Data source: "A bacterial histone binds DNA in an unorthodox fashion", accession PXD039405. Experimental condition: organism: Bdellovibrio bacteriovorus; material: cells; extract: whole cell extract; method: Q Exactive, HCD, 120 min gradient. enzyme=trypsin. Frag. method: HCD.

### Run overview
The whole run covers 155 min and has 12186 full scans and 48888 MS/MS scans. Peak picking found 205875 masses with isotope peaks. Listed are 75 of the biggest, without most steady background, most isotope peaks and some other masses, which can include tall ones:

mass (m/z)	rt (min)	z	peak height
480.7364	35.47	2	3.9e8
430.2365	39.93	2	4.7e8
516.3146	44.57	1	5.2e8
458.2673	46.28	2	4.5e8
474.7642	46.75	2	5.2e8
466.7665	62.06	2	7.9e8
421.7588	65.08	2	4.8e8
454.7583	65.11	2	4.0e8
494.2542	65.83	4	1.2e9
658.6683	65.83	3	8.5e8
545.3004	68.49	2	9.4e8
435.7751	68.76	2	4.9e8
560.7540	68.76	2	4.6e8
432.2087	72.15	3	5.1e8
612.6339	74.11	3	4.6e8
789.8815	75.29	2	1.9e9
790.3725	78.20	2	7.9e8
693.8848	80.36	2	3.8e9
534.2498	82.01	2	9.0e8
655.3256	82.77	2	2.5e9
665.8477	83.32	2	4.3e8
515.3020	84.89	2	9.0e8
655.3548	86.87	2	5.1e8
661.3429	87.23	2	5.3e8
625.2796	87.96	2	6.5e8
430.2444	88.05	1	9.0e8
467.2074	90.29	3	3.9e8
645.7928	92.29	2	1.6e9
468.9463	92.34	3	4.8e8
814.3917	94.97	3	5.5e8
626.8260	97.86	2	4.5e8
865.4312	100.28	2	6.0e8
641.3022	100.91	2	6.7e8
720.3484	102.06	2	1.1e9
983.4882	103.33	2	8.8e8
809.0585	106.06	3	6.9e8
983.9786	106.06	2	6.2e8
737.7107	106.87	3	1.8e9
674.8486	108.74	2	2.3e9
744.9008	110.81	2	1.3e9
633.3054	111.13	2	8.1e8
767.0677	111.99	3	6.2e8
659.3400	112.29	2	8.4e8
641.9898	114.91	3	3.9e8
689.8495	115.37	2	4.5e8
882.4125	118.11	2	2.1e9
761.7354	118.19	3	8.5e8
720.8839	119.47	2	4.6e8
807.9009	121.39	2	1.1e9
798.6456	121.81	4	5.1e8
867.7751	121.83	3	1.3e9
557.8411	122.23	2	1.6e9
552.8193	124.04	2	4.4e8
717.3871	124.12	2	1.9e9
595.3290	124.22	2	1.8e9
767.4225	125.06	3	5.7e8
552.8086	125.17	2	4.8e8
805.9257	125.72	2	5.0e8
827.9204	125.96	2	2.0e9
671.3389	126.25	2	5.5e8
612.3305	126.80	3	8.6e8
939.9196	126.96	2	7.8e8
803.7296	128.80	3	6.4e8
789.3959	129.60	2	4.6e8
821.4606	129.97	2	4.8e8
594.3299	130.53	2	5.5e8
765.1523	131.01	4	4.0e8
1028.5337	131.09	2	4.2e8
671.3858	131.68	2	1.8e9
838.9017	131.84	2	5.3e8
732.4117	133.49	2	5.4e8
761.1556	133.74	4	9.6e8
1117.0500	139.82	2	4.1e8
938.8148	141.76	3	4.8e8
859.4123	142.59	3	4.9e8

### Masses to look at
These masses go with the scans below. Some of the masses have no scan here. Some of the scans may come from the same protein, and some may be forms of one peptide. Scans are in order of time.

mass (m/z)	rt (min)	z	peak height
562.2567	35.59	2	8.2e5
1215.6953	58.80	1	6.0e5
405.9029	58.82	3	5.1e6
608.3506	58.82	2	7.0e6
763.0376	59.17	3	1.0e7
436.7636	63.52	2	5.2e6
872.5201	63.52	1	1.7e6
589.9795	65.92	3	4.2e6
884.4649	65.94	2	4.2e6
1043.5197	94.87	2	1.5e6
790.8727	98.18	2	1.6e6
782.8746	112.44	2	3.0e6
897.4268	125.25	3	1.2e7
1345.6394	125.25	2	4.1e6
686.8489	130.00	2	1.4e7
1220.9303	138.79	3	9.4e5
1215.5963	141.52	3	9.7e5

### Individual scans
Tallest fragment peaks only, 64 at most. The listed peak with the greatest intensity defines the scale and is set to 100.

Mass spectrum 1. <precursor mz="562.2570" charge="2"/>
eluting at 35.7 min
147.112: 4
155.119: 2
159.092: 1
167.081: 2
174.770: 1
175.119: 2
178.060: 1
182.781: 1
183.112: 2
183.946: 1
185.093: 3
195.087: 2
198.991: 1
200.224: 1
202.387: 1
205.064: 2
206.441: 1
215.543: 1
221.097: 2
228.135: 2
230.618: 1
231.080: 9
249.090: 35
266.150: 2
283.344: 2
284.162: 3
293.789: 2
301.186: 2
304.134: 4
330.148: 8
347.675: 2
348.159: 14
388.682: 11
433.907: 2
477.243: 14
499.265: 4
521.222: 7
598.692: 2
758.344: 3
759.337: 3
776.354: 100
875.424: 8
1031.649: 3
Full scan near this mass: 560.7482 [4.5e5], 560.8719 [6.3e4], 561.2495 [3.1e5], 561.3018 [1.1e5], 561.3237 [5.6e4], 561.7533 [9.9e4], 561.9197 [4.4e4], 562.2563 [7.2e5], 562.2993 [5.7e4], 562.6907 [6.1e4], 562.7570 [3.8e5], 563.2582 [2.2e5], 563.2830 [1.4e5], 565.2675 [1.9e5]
Annotation:
175.119 → y1 +R
477.243 → y4 +NTS
776.354 → y7 +PSD
388.682 → y7 2+
875.424 → y8 +V
249.090 → b2 +M[Oxidation]T
348.159 → b3 +V
758.344 → y7-H2O
185.093 → b2-CH4SO
231.080 → b2-H2O
284.162 → b3-CH4SO
330.148 → b3-H2O
221.097 → a2
Candidate: M[Oxidation]TVPSDNTSR 0.90

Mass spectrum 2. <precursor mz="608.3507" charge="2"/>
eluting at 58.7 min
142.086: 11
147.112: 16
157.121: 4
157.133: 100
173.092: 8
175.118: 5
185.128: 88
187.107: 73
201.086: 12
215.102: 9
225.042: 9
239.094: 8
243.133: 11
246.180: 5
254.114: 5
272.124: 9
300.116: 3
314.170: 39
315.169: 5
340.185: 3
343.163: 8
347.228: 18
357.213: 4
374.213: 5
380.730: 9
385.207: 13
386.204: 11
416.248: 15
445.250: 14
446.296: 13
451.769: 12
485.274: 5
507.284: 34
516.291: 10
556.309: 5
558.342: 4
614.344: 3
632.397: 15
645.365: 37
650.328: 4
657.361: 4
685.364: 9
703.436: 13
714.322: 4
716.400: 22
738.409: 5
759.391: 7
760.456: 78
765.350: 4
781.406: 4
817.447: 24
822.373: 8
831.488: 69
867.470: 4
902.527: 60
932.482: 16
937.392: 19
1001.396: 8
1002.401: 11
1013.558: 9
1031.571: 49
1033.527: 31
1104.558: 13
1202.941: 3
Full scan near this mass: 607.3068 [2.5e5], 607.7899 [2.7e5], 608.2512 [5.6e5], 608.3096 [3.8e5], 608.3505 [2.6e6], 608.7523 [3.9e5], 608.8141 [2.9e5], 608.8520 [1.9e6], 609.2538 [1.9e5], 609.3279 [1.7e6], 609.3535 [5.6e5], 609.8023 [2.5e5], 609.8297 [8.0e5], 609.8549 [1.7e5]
Annotation:
147.112 → y1 +K
246.180 → y2 +V
831.488 → y7
416.248 → y7 2+
902.527 → y8 +A
451.769 → y8 2+
243.133 → b2 +EL
314.170 → b3 +A
385.207 → b4 +A
357.213 → y3-H2O
Candidate: ELAAKKEAEVK 0.85

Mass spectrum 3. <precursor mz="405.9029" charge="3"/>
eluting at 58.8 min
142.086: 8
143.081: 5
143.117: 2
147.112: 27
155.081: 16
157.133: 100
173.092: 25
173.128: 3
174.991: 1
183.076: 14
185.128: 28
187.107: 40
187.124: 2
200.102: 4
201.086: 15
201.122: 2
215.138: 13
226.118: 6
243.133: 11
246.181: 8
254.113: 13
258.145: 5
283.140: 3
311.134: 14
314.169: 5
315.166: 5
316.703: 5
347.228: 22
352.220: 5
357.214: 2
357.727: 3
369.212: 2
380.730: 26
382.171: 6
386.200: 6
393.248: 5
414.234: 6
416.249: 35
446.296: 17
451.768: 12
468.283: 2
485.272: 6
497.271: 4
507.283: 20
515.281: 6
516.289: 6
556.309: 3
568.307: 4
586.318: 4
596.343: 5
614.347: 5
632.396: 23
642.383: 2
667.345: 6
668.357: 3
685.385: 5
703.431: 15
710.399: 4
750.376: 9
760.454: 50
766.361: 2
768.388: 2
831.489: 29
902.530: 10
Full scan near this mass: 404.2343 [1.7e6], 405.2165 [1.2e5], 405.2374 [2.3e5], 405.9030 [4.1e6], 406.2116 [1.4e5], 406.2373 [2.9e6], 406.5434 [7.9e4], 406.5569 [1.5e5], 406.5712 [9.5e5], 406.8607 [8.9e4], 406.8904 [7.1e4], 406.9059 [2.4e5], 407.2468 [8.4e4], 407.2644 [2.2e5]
The same neutral mass as scan 2, at another charge and at about the same time. The peaks in common include scan 2's b2, b3, y1, y2, y7, y7 2+, y8 and y8 2+.
Annotation:
147.112 → y1 +K
246.181 → y2 +V
831.489 → y7
416.249 → y7 2+
902.530 → y8 +A
451.768 → y8 2+
243.133 → b2 +EL
314.169 → b3 +A
357.214 → y3-H2O
685.385 → y6-H2O
215.138 → a2
Candidate: ELAAKKEAEVK 0.95

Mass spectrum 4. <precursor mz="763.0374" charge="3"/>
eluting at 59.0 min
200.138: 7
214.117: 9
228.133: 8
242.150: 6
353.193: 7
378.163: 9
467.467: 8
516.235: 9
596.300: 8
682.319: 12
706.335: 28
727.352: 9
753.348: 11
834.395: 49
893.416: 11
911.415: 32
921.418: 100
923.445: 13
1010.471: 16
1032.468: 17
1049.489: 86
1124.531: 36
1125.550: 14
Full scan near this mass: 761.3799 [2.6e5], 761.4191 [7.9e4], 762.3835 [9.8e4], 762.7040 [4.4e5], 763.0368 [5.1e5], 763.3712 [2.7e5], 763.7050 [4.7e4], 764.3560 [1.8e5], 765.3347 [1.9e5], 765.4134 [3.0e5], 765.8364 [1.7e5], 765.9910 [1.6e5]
Annotation:
706.335 → y6
834.395 → y8 +GA
921.418 → y9 +S
1049.489 → y10 +Q
242.150 → b2 +LQ
682.319 → b6
753.348 → b7 +A
911.415 → b9 +TG
1010.471 → b10 +V
1124.531 → b11 +N
1032.468 → y10-NH3
516.235 → y10-H2O 2+
893.416 → b9-H2O
200.138 → internal-NI-CO
214.117 → internal-VN
228.133 → internal-NI
Candidate: LQHSESATGVNIQSGASEESVR as its M+1 isotope 0.90

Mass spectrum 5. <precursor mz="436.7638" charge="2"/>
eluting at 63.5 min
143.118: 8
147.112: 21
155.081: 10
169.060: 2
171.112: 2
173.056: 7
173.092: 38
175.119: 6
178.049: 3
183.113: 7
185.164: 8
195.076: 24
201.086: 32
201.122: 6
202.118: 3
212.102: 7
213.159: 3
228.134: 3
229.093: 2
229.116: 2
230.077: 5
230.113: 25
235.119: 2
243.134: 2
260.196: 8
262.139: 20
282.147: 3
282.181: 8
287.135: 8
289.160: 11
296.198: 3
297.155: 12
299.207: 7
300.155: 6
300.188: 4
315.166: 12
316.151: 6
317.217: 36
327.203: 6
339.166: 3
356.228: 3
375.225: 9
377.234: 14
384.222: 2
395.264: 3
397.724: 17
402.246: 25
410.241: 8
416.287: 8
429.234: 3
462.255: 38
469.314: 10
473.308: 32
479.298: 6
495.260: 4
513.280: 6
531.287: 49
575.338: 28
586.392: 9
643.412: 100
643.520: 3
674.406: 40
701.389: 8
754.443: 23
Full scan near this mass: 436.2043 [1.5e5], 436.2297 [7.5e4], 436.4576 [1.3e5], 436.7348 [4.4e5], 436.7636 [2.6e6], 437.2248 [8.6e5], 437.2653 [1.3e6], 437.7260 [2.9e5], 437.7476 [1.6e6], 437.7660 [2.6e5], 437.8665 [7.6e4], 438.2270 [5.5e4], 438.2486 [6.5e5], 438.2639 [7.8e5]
Annotation:
147.112 → y1 +K
260.196 → y2 +L
317.217 → y3 +G
416.287 → y4 +V
473.308 → y5 +G
586.392 → y6 +L
643.412 → y7 +G
230.113 → b2 +TQ
287.135 → b3 +G
299.207 → y3-H2O
300.188 → y3-NH3
754.443 → y8-NH3
212.102 → b2-H2O
202.118 → a2
228.134 → internal-GLG
327.203 → internal-GLGV
Candidate: TQGLGVGLK 0.99

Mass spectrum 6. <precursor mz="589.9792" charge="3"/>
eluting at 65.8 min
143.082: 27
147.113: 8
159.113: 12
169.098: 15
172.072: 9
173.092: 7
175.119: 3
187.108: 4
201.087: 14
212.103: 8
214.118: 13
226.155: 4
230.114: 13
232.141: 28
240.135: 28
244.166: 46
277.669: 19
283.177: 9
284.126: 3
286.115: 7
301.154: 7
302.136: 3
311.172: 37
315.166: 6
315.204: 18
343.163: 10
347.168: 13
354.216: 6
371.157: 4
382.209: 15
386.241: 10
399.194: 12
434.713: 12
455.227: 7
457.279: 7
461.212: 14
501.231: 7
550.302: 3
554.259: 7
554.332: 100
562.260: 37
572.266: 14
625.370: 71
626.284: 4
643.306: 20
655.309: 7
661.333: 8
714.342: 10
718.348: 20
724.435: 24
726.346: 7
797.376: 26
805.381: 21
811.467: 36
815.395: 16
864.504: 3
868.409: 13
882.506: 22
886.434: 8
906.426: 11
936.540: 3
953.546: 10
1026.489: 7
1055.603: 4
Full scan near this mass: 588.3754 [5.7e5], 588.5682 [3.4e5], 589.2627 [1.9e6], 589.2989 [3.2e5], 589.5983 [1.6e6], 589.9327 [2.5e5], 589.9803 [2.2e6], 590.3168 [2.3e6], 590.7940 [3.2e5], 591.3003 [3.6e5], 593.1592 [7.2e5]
Annotation:
147.113 → y1 +K
244.166 → y2 +P
315.204 → y3 +A
386.241 → y4 +A
457.279 → y5 +A
554.332 → y6 +P
277.669 → y6 2+
625.370 → y7 +A
724.435 → y8 +V
811.467 → y9 +S
882.506 → y10 +A
953.546 → y11 +A
143.082 → b2 +AA
214.118 → b3 +A
343.163 → b4 +E
572.266 → b6 +TQ
643.306 → b7 +A
714.342 → b8 +A
815.395 → b9 +T
886.434 → b10 +A
226.155 → y2-H2O
864.504 → y10-H2O
554.259 → b6-H2O
626.284 → b7-NH3
797.376 → b9-H2O
868.409 → b10-H2O
1026.489 → b12-H2O
315.166 → a4
159.113 → internal-SV-CO
169.098 → internal-AP
173.092 → internal-AT
187.108 → internal-SV
201.087 → internal-AE
212.103 → internal-TQ-H2O
230.114 → internal-TQ
240.135 → internal-APA
284.126 → internal-AET-H2O
302.136 → internal-AET
311.172 → internal-APAA
Candidate: AAAETQAATAASVAPAAAPK 0.99

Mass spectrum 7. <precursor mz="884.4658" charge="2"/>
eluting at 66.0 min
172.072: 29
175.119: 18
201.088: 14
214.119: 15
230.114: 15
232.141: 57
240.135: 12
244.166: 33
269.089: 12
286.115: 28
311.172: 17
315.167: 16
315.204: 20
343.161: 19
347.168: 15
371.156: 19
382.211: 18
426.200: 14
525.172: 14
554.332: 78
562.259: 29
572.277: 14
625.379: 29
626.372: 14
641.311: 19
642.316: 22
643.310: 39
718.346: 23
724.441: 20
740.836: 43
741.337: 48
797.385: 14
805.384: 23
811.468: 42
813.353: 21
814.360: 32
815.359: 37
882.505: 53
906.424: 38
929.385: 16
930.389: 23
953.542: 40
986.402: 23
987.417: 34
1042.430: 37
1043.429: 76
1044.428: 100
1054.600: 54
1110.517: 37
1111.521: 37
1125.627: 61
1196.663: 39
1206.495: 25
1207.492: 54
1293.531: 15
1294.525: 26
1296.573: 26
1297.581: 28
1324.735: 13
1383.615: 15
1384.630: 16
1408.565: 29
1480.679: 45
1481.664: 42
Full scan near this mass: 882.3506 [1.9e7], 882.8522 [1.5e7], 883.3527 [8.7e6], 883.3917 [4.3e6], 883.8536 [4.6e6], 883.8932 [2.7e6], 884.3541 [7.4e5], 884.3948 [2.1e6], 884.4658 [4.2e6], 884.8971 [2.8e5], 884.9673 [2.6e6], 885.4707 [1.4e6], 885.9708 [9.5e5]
Same neutral mass as scan 6, in a different charge state and at about the same time. The peaks in common include scan 6's y2, y3, y6, y7, y8, y9, y10 and y11.
Annotation:
244.166 → y2 +PK
315.204 → y3 +A
554.332 → y6 +PAA
625.379 → y7 +A
724.441 → y8 +V
811.468 → y9 +S
882.505 → y10 +A
953.542 → y11 +A
1054.600 → y12 +T
1125.627 → y13 +A
1196.663 → y14 +A
1324.735 → y15 +Q
214.119 → b3 +AAA
343.161 → b4 +E
572.277 → b6 +TQ
643.310 → b7 +A
426.200 → b5-H2O
797.385 → b9-H2O
315.167 → a4
230.114 → internal-AAS
240.135 → internal-APA
311.172 → internal-APAA
Candidate: AAAETQAATAASVAPAAAPK 0.99

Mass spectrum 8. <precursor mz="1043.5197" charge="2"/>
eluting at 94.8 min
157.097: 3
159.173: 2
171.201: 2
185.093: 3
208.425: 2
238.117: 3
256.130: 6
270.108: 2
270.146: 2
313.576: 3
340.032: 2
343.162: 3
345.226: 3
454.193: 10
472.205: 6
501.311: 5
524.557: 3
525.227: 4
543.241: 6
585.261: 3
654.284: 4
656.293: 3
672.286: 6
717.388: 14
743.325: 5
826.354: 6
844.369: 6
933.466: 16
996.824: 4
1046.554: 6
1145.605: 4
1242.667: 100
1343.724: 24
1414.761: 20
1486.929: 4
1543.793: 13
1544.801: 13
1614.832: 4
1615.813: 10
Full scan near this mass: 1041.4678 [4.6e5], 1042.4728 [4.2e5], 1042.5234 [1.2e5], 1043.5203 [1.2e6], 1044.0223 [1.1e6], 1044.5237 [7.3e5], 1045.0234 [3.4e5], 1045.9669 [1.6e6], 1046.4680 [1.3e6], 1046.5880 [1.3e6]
Annotation:
345.226 → y3 +AVR
501.311 → y5 +GV
717.388 → y7 +SE
933.466 → y9 +TD
1046.554 → y10 +I
1145.605 → y11 +V
1242.667 → y12 +P
1343.724 → y13 +T
1414.761 → y14 +A
1543.793 → y15 +E
1614.832 → y16 +A
185.093 → b2 +SP
256.130 → b3 +A
343.162 → b4 +S
472.205 → b5 +E
543.241 → b6 +A
672.286 → b7 +E
743.325 → b8 +A
844.369 → b9 +T
238.117 → b3-H2O
454.193 → b5-H2O
525.227 → b6-H2O
654.284 → b7-H2O
826.354 → b9-H2O
157.097 → a2
270.146 → internal-ATP
1544.801 → y15 isotope
Candidate: SPASEAEATPVITDSEGVAVR 0.99

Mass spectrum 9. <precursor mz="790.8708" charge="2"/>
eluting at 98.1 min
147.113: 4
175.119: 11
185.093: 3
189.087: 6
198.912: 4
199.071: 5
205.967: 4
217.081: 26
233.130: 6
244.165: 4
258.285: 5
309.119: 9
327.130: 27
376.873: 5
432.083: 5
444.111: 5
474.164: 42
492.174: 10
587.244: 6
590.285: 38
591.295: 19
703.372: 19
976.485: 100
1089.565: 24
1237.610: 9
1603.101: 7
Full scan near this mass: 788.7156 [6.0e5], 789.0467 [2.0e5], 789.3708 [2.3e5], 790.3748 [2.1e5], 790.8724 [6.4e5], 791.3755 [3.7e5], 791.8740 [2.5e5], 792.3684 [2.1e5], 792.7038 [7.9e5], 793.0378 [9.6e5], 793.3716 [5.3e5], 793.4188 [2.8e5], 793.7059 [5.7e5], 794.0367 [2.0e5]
Annotation:
175.119 → y1 +R
590.285 → y6
703.372 → y7 +L
976.485 → y9 +WS
1089.565 → y10 +I
217.081 → b2 +ES
492.174 → b4 +QM[Oxidation]
199.071 → b2-H2O
327.130 → b3-H2O
474.164 → b4-H2O
587.244 → b5-H2O
189.087 → a2
Candidate: ESQM[Oxidation]IWSLGASAER 0.90

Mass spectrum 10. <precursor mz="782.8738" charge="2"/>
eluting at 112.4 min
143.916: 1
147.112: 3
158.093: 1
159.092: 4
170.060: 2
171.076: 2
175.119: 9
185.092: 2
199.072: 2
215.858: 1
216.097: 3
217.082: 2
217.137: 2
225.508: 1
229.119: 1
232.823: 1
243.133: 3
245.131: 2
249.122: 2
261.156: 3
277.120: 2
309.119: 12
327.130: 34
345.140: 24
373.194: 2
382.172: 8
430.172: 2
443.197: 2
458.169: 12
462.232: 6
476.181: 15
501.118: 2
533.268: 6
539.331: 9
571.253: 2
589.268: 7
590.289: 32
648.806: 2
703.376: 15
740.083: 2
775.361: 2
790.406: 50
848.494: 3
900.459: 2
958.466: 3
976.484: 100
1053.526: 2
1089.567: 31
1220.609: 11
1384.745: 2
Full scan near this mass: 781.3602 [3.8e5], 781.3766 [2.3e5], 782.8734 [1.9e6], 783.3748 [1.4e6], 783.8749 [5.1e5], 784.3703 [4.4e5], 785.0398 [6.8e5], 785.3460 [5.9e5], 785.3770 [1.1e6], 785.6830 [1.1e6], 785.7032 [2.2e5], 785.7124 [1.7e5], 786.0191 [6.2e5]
Against scan 9, the neutral mass is about 15.99 Da lighter. Shared peaks include that scan's b2, y1, y6, y7, y9 and y10. Moved by the same mass: scan 9's b4 to 476.181.
Annotation:
175.119 → y1 +R
462.232 → y4 +SAE
533.268 → y5 +A
590.289 → y6 +G
703.376 → y7 +L
790.406 → y8 +S
976.484 → y9 +W
1089.567 → y10 +I
1220.609 → y11 +M
217.082 → b2 +ES
345.140 → b3 +Q
476.181 → b4 +M
589.268 → b5 +I
158.093 → y1-NH3
958.466 → y9-H2O
199.072 → b2-H2O
327.130 → b3-H2O
458.169 → b4-H2O
571.253 → b5-H2O
216.097 → internal-SQ
217.137 → internal-MI-CO
245.131 → internal-MI
159.092 → imm(W)
Candidate: ESQMIWSLGASAER 0.99

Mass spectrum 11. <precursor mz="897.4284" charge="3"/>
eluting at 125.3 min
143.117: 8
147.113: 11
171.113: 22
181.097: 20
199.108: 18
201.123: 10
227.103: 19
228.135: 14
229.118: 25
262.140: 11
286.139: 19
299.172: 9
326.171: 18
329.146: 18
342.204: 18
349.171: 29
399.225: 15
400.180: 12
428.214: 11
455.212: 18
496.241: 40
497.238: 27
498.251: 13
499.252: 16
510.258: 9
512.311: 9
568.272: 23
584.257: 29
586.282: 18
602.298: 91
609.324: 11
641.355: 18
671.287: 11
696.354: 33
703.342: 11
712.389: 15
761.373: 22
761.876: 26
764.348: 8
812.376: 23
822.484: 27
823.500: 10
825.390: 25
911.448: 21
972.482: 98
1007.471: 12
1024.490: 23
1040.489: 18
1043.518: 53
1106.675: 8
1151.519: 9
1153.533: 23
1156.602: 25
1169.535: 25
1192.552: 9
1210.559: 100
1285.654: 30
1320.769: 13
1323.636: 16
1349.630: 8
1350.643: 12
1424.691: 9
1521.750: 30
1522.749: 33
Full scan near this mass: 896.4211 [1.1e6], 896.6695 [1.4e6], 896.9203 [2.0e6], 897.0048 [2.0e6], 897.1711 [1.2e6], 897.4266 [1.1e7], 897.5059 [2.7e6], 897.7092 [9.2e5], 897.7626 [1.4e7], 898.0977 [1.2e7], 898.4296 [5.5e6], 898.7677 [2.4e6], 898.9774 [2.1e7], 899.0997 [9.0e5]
Annotation:
147.113 → y1 +K
262.140 → y2 +D
349.171 → y3 +S
496.241 → y4 +F
609.324 → y5 +L
696.354 → y6 +S
825.390 → y7 +E
1024.490 → y9 +QA
1153.533 → y10 +E
1210.559 → y11 +G
1323.636 → y12 +I
1424.691 → y13 +T
1521.750 → y14 +P
761.373 → y14 2+
171.113 → b2 +VA
228.135 → b3 +G
299.172 → b4 +A
428.214 → b5 +E
499.252 → b6 +A
586.282 → b7 +S
812.376 → b9 +PE
911.448 → b10 +V
1040.489 → b11 +E
1169.535 → b12 +E
1007.471 → y9-NH3
1192.552 → y11-H2O
568.272 → b7-H2O
1151.519 → b12-H2O
1349.630 → b14-H2O
143.117 → a2
181.097 → internal-PT-H2O
199.108 → internal-PT
201.123 → internal-SL
227.103 → internal-PE
229.118 → internal-EV
326.171 → internal-PEV
329.146 → internal-EQA
455.212 → internal-PEVE
584.257 → internal-PEVEE
761.876 → y14 2+ isotope
1350.643 → b14-H2O isotope
1522.749 → y14 isotope
Candidate: VAGAEASPEVEEPTIGEQAESLFSDK 0.99

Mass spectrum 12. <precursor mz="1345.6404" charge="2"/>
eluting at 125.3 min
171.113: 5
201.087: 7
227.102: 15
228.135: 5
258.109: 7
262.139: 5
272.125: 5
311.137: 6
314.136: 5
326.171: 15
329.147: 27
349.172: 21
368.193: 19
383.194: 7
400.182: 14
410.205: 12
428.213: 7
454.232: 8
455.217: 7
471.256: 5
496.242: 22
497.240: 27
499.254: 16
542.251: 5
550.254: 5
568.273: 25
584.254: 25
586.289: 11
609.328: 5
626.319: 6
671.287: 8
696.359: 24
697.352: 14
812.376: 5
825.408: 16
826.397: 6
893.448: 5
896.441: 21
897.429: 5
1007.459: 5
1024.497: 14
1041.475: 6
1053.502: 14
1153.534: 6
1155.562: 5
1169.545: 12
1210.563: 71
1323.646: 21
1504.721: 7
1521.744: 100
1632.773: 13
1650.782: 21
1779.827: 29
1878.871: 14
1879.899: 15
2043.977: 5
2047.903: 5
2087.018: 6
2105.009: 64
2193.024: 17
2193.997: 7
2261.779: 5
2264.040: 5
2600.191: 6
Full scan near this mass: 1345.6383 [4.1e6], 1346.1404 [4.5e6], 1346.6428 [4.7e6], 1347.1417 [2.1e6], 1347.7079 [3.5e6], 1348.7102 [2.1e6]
The same neutral mass as scan 11, in a different charge state and at about the same time. The peaks in common include that scan's y5, y6, y7, y9, y10, y11, y12 and y14.
Annotation:
262.139 → y2 +DK
349.172 → y3 +S
496.242 → y4 +F
609.328 → y5 +L
696.359 → y6 +S
825.408 → y7 +E
896.441 → y8 +A
1024.497 → y9 +Q
1153.534 → y10 +E
1210.563 → y11 +G
1323.646 → y12 +I
1521.744 → y14 +PT
1650.782 → y15 +E
1779.827 → y16 +E
1878.871 → y17 +V
2105.009 → y19 +PE
171.113 → b2 +VA
228.135 → b3 +G
428.213 → b5 +AE
499.254 → b6 +A
586.289 → b7 +S
812.376 → b9 +PE
1169.545 → b12 +VEE
1007.459 → y9-NH3
1504.721 → y14-NH3
1632.773 → y15-H2O
2087.018 → y19-H2O
410.205 → b5-H2O
568.273 → b7-H2O
893.448 → b10-H2O
471.256 → a6
201.087 → internal-AE
227.102 → internal-PE
258.109 → internal-EQ
272.125 → internal-AEA
311.137 → internal-EQA-H2O
314.136 → internal-SPE
326.171 → internal-PEV
329.147 → internal-EQA
455.217 → internal-PEVE
584.254 → internal-PEVEE
626.319 → internal-PTIGEQ
Candidate: VAGAEASPEVEEPTIGEQAESLFSDK 0.99

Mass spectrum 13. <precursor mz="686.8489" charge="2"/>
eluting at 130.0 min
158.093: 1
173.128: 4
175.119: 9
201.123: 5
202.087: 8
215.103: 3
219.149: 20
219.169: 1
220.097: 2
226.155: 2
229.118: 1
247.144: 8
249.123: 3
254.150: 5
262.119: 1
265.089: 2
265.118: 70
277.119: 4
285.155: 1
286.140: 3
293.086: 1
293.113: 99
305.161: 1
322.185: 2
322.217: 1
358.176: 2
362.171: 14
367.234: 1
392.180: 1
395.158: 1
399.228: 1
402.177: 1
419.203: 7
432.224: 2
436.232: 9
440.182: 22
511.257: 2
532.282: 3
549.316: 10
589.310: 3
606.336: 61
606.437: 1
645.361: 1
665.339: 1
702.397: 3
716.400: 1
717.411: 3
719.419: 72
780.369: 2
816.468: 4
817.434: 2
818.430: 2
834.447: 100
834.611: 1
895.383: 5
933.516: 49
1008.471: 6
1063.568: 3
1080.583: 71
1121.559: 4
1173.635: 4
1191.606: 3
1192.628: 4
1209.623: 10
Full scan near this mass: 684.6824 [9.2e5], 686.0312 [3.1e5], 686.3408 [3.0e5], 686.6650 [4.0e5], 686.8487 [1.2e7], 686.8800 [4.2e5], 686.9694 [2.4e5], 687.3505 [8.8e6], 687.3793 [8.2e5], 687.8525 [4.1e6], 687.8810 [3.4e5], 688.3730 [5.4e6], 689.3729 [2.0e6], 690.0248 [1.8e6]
Annotation:
175.119 → y1 +R
322.185 → y2 +F
436.232 → y3 +N
549.316 → y4 +L
606.336 → y5 +G
719.419 → y6 +L
834.447 → y7 +D
933.516 → y8 +V
1080.583 → y9 +F
1209.623 → y10 +E
293.113 → b2 +YE
440.182 → b3 +F
158.093 → y1-NH3
305.161 → y2-NH3
419.203 → y3-NH3
532.282 → y4-NH3
589.310 → y5-NH3
702.397 → y6-NH3
1191.606 → y10-H2O
265.118 → a2
201.123 → internal-DL-CO
215.103 → internal-VD
219.149 → internal-FV-CO
229.118 → internal-DL
247.144 → internal-FV
249.123 → internal-EF-CO
262.119 → internal-NF
277.119 → internal-EF
285.155 → internal-GLN
286.140 → internal-DLG
362.171 → internal-FVD
432.224 → internal-GLNF
Candidate: YEFVDLGLNFR 0.99

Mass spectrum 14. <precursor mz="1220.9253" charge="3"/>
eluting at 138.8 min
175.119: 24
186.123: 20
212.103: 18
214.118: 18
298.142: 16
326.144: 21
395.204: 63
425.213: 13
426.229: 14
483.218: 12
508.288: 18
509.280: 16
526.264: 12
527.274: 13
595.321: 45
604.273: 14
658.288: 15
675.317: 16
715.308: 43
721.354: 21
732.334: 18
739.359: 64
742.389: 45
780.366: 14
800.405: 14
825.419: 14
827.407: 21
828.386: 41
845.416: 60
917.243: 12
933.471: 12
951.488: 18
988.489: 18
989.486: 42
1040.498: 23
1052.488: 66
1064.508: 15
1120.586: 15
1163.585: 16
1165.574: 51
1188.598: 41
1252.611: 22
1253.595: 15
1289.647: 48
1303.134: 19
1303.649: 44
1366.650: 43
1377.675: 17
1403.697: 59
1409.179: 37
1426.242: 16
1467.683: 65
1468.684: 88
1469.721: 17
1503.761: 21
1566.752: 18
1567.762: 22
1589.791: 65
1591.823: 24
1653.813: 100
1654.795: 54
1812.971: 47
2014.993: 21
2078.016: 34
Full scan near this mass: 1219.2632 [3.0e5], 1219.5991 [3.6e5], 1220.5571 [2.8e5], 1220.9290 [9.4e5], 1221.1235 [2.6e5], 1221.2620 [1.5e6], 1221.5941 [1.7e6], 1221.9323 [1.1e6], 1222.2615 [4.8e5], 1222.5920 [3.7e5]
Annotation:
175.119 → y1 +R
395.204 → y3 +GY
508.288 → y4 +L
595.321 → y5 +S
742.389 → y6 +F
1052.488 → y8 +YM[Oxidation]
1165.574 → y9 +L
1252.611 → y10 +S
1366.650 → y11 +N
1467.683 → y12 +T
1566.752 → y13 +V
1653.813 → y14 +S
827.407 → y14 2+
2078.016 → y18
214.118 → b2 +NV
604.273 → b6
675.317 → b7 +A
732.334 → b8 +G
845.416 → b9 +L
988.489 → y8-CH4SO
1403.697 → y12-CH4SO
1589.791 → y14-CH4SO
658.288 → b7-NH3
715.308 → b8-NH3
828.386 → b9-NH3
186.123 → a2
212.103 → internal-PN
326.144 → internal-PNN
425.213 → internal-PNNV
1468.684 → y12 isotope
1567.762 → y13 isotope
Candidate: NVFDGAAGLPDPGTGLTPNNVSVTNSLYM[Oxidation]FSLGYR 0.99

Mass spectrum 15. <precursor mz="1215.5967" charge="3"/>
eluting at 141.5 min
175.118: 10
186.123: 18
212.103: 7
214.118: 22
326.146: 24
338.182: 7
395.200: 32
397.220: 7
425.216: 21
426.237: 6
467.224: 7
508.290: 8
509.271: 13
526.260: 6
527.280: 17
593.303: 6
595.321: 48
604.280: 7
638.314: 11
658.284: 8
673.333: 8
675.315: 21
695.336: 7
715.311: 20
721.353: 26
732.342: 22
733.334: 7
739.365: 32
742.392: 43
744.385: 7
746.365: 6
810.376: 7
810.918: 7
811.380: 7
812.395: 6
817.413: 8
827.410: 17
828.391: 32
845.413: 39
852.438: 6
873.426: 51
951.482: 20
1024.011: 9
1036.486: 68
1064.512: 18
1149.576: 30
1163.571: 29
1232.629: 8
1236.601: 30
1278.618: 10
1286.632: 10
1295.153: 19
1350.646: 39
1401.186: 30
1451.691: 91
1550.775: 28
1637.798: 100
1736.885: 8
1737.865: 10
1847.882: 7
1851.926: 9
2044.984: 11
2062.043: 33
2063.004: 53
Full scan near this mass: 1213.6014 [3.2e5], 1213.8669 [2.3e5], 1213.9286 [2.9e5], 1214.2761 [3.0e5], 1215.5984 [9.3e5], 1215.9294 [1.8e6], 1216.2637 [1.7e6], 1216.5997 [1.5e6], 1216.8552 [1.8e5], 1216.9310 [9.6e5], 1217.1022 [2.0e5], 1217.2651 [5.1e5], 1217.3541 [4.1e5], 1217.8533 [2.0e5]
Relative to scan 14, the neutral mass is about 15.99 Da lighter. Shared peaks include scan 14's b7, b8, b9, y1, y3, y4, y5 and y6. Moved by the same mass: scan 14's y8 to 1036.486, y9 to 1149.576, y10 to 1236.601, y11 to 1350.646, y12 to 1451.691.
Annotation:
175.118 → y1 +R
338.182 → y2 +Y
395.200 → y3 +G
508.290 → y4 +L
595.321 → y5 +S
742.392 → y6 +F
873.426 → y7 +M
1036.486 → y8 +Y
1149.576 → y9 +L
1236.601 → y10 +S
1350.646 → y11 +N
1451.691 → y12 +T
1550.775 → y13 +V
1637.798 → y14 +S
1736.885 → y15 +V
2062.043 → y18 +PNN
214.118 → b2 +NV
604.280 → b6
675.315 → b7 +A
732.342 → b8 +G
845.413 → b9 +L
2044.984 → y18-NH3
658.284 → b7-NH3
715.311 → b8-NH3
827.410 → b9-H2O
828.391 → b9-NH3
186.123 → a2
212.103 → internal-PN
326.146 → internal-PNN
425.216 → internal-PNNV
426.237 → internal-LTPN
527.280 → internal-PGTGLT
Candidate: NVFDGAAGLPDPGTGLTPNNVSVTNSLYMFSLGYR 0.99

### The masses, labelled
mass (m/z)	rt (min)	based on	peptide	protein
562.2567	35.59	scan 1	M[Oxidation]TVPSDNTSR	Outer membrane protein beta-barrel domain-containing protein (Q6MRH9)
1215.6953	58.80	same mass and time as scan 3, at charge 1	ELAAKKEAEVK	a variant or close relative of Outer membrane protein beta-barrel domain-containing protein (Q6MRH9)
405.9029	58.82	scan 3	ELAAKKEAEVK	a variant or close relative of Outer membrane protein beta-barrel domain-containing protein (Q6MRH9)
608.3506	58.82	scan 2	ELAAKKEAEVK	a variant or close relative of Outer membrane protein beta-barrel domain-containing protein (Q6MRH9)
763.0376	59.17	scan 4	LQHSESATGVNIQSGASEESVR as its M+1 isotope	Outer membrane protein beta-barrel domain-containing protein (Q6MRH9)
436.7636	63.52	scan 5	TQGLGVGLK	Outer membrane protein beta-barrel domain-containing protein (Q6MRH9)
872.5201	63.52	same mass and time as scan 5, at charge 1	TQGLGVGLK	Outer membrane protein beta-barrel domain-containing protein (Q6MRH9)
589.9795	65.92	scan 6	AAAETQAATAASVAPAAAPK	Outer membrane protein beta-barrel domain-containing protein (Q6MRH9)
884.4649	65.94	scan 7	AAAETQAATAASVAPAAAPK	Outer membrane protein beta-barrel domain-containing protein (Q6MRH9)
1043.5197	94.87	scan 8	SPASEAEATPVITDSEGVAVR	Outer membrane protein beta-barrel domain-containing protein (Q6MRH9)
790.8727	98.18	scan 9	ESQM[Oxidation]IWSLGASAER	Outer membrane protein beta-barrel domain-containing protein (Q6MRH9)
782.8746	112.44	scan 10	ESQMIWSLGASAER	Outer membrane protein beta-barrel domain-containing protein (Q6MRH9)
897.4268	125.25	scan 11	VAGAEASPEVEEPTIGEQAESLFSDK	Outer membrane protein beta-barrel domain-containing protein (Q6MRH9)
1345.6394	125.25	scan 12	VAGAEASPEVEEPTIGEQAESLFSDK	Outer membrane protein beta-barrel domain-containing protein (Q6MRH9)
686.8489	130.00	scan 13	YEFVDLGLNFR	Outer membrane protein beta-barrel domain-containing protein (Q6MRH9)
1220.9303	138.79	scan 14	NVFDGAAGLPDPGTGLTPNNVSVTNSLYM[Oxidation]FSLGYR	Outer membrane protein beta-barrel domain-containing protein (Q6MRH9)
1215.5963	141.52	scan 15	NVFDGAAGLPDPGTGLTPNNVSVTNSLYMFSLGYR	Outer membrane protein beta-barrel domain-containing protein (Q6MRH9)

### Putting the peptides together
- Scans 1, 2, 3, 4, 5, 6, 7, 8, 9, 10, 11, 12, 13, 14 and 15: 10 peptides of Outer membrane protein beta-barrel domain-containing protein (Bd0101, Q6MRH9) or of its close relatives.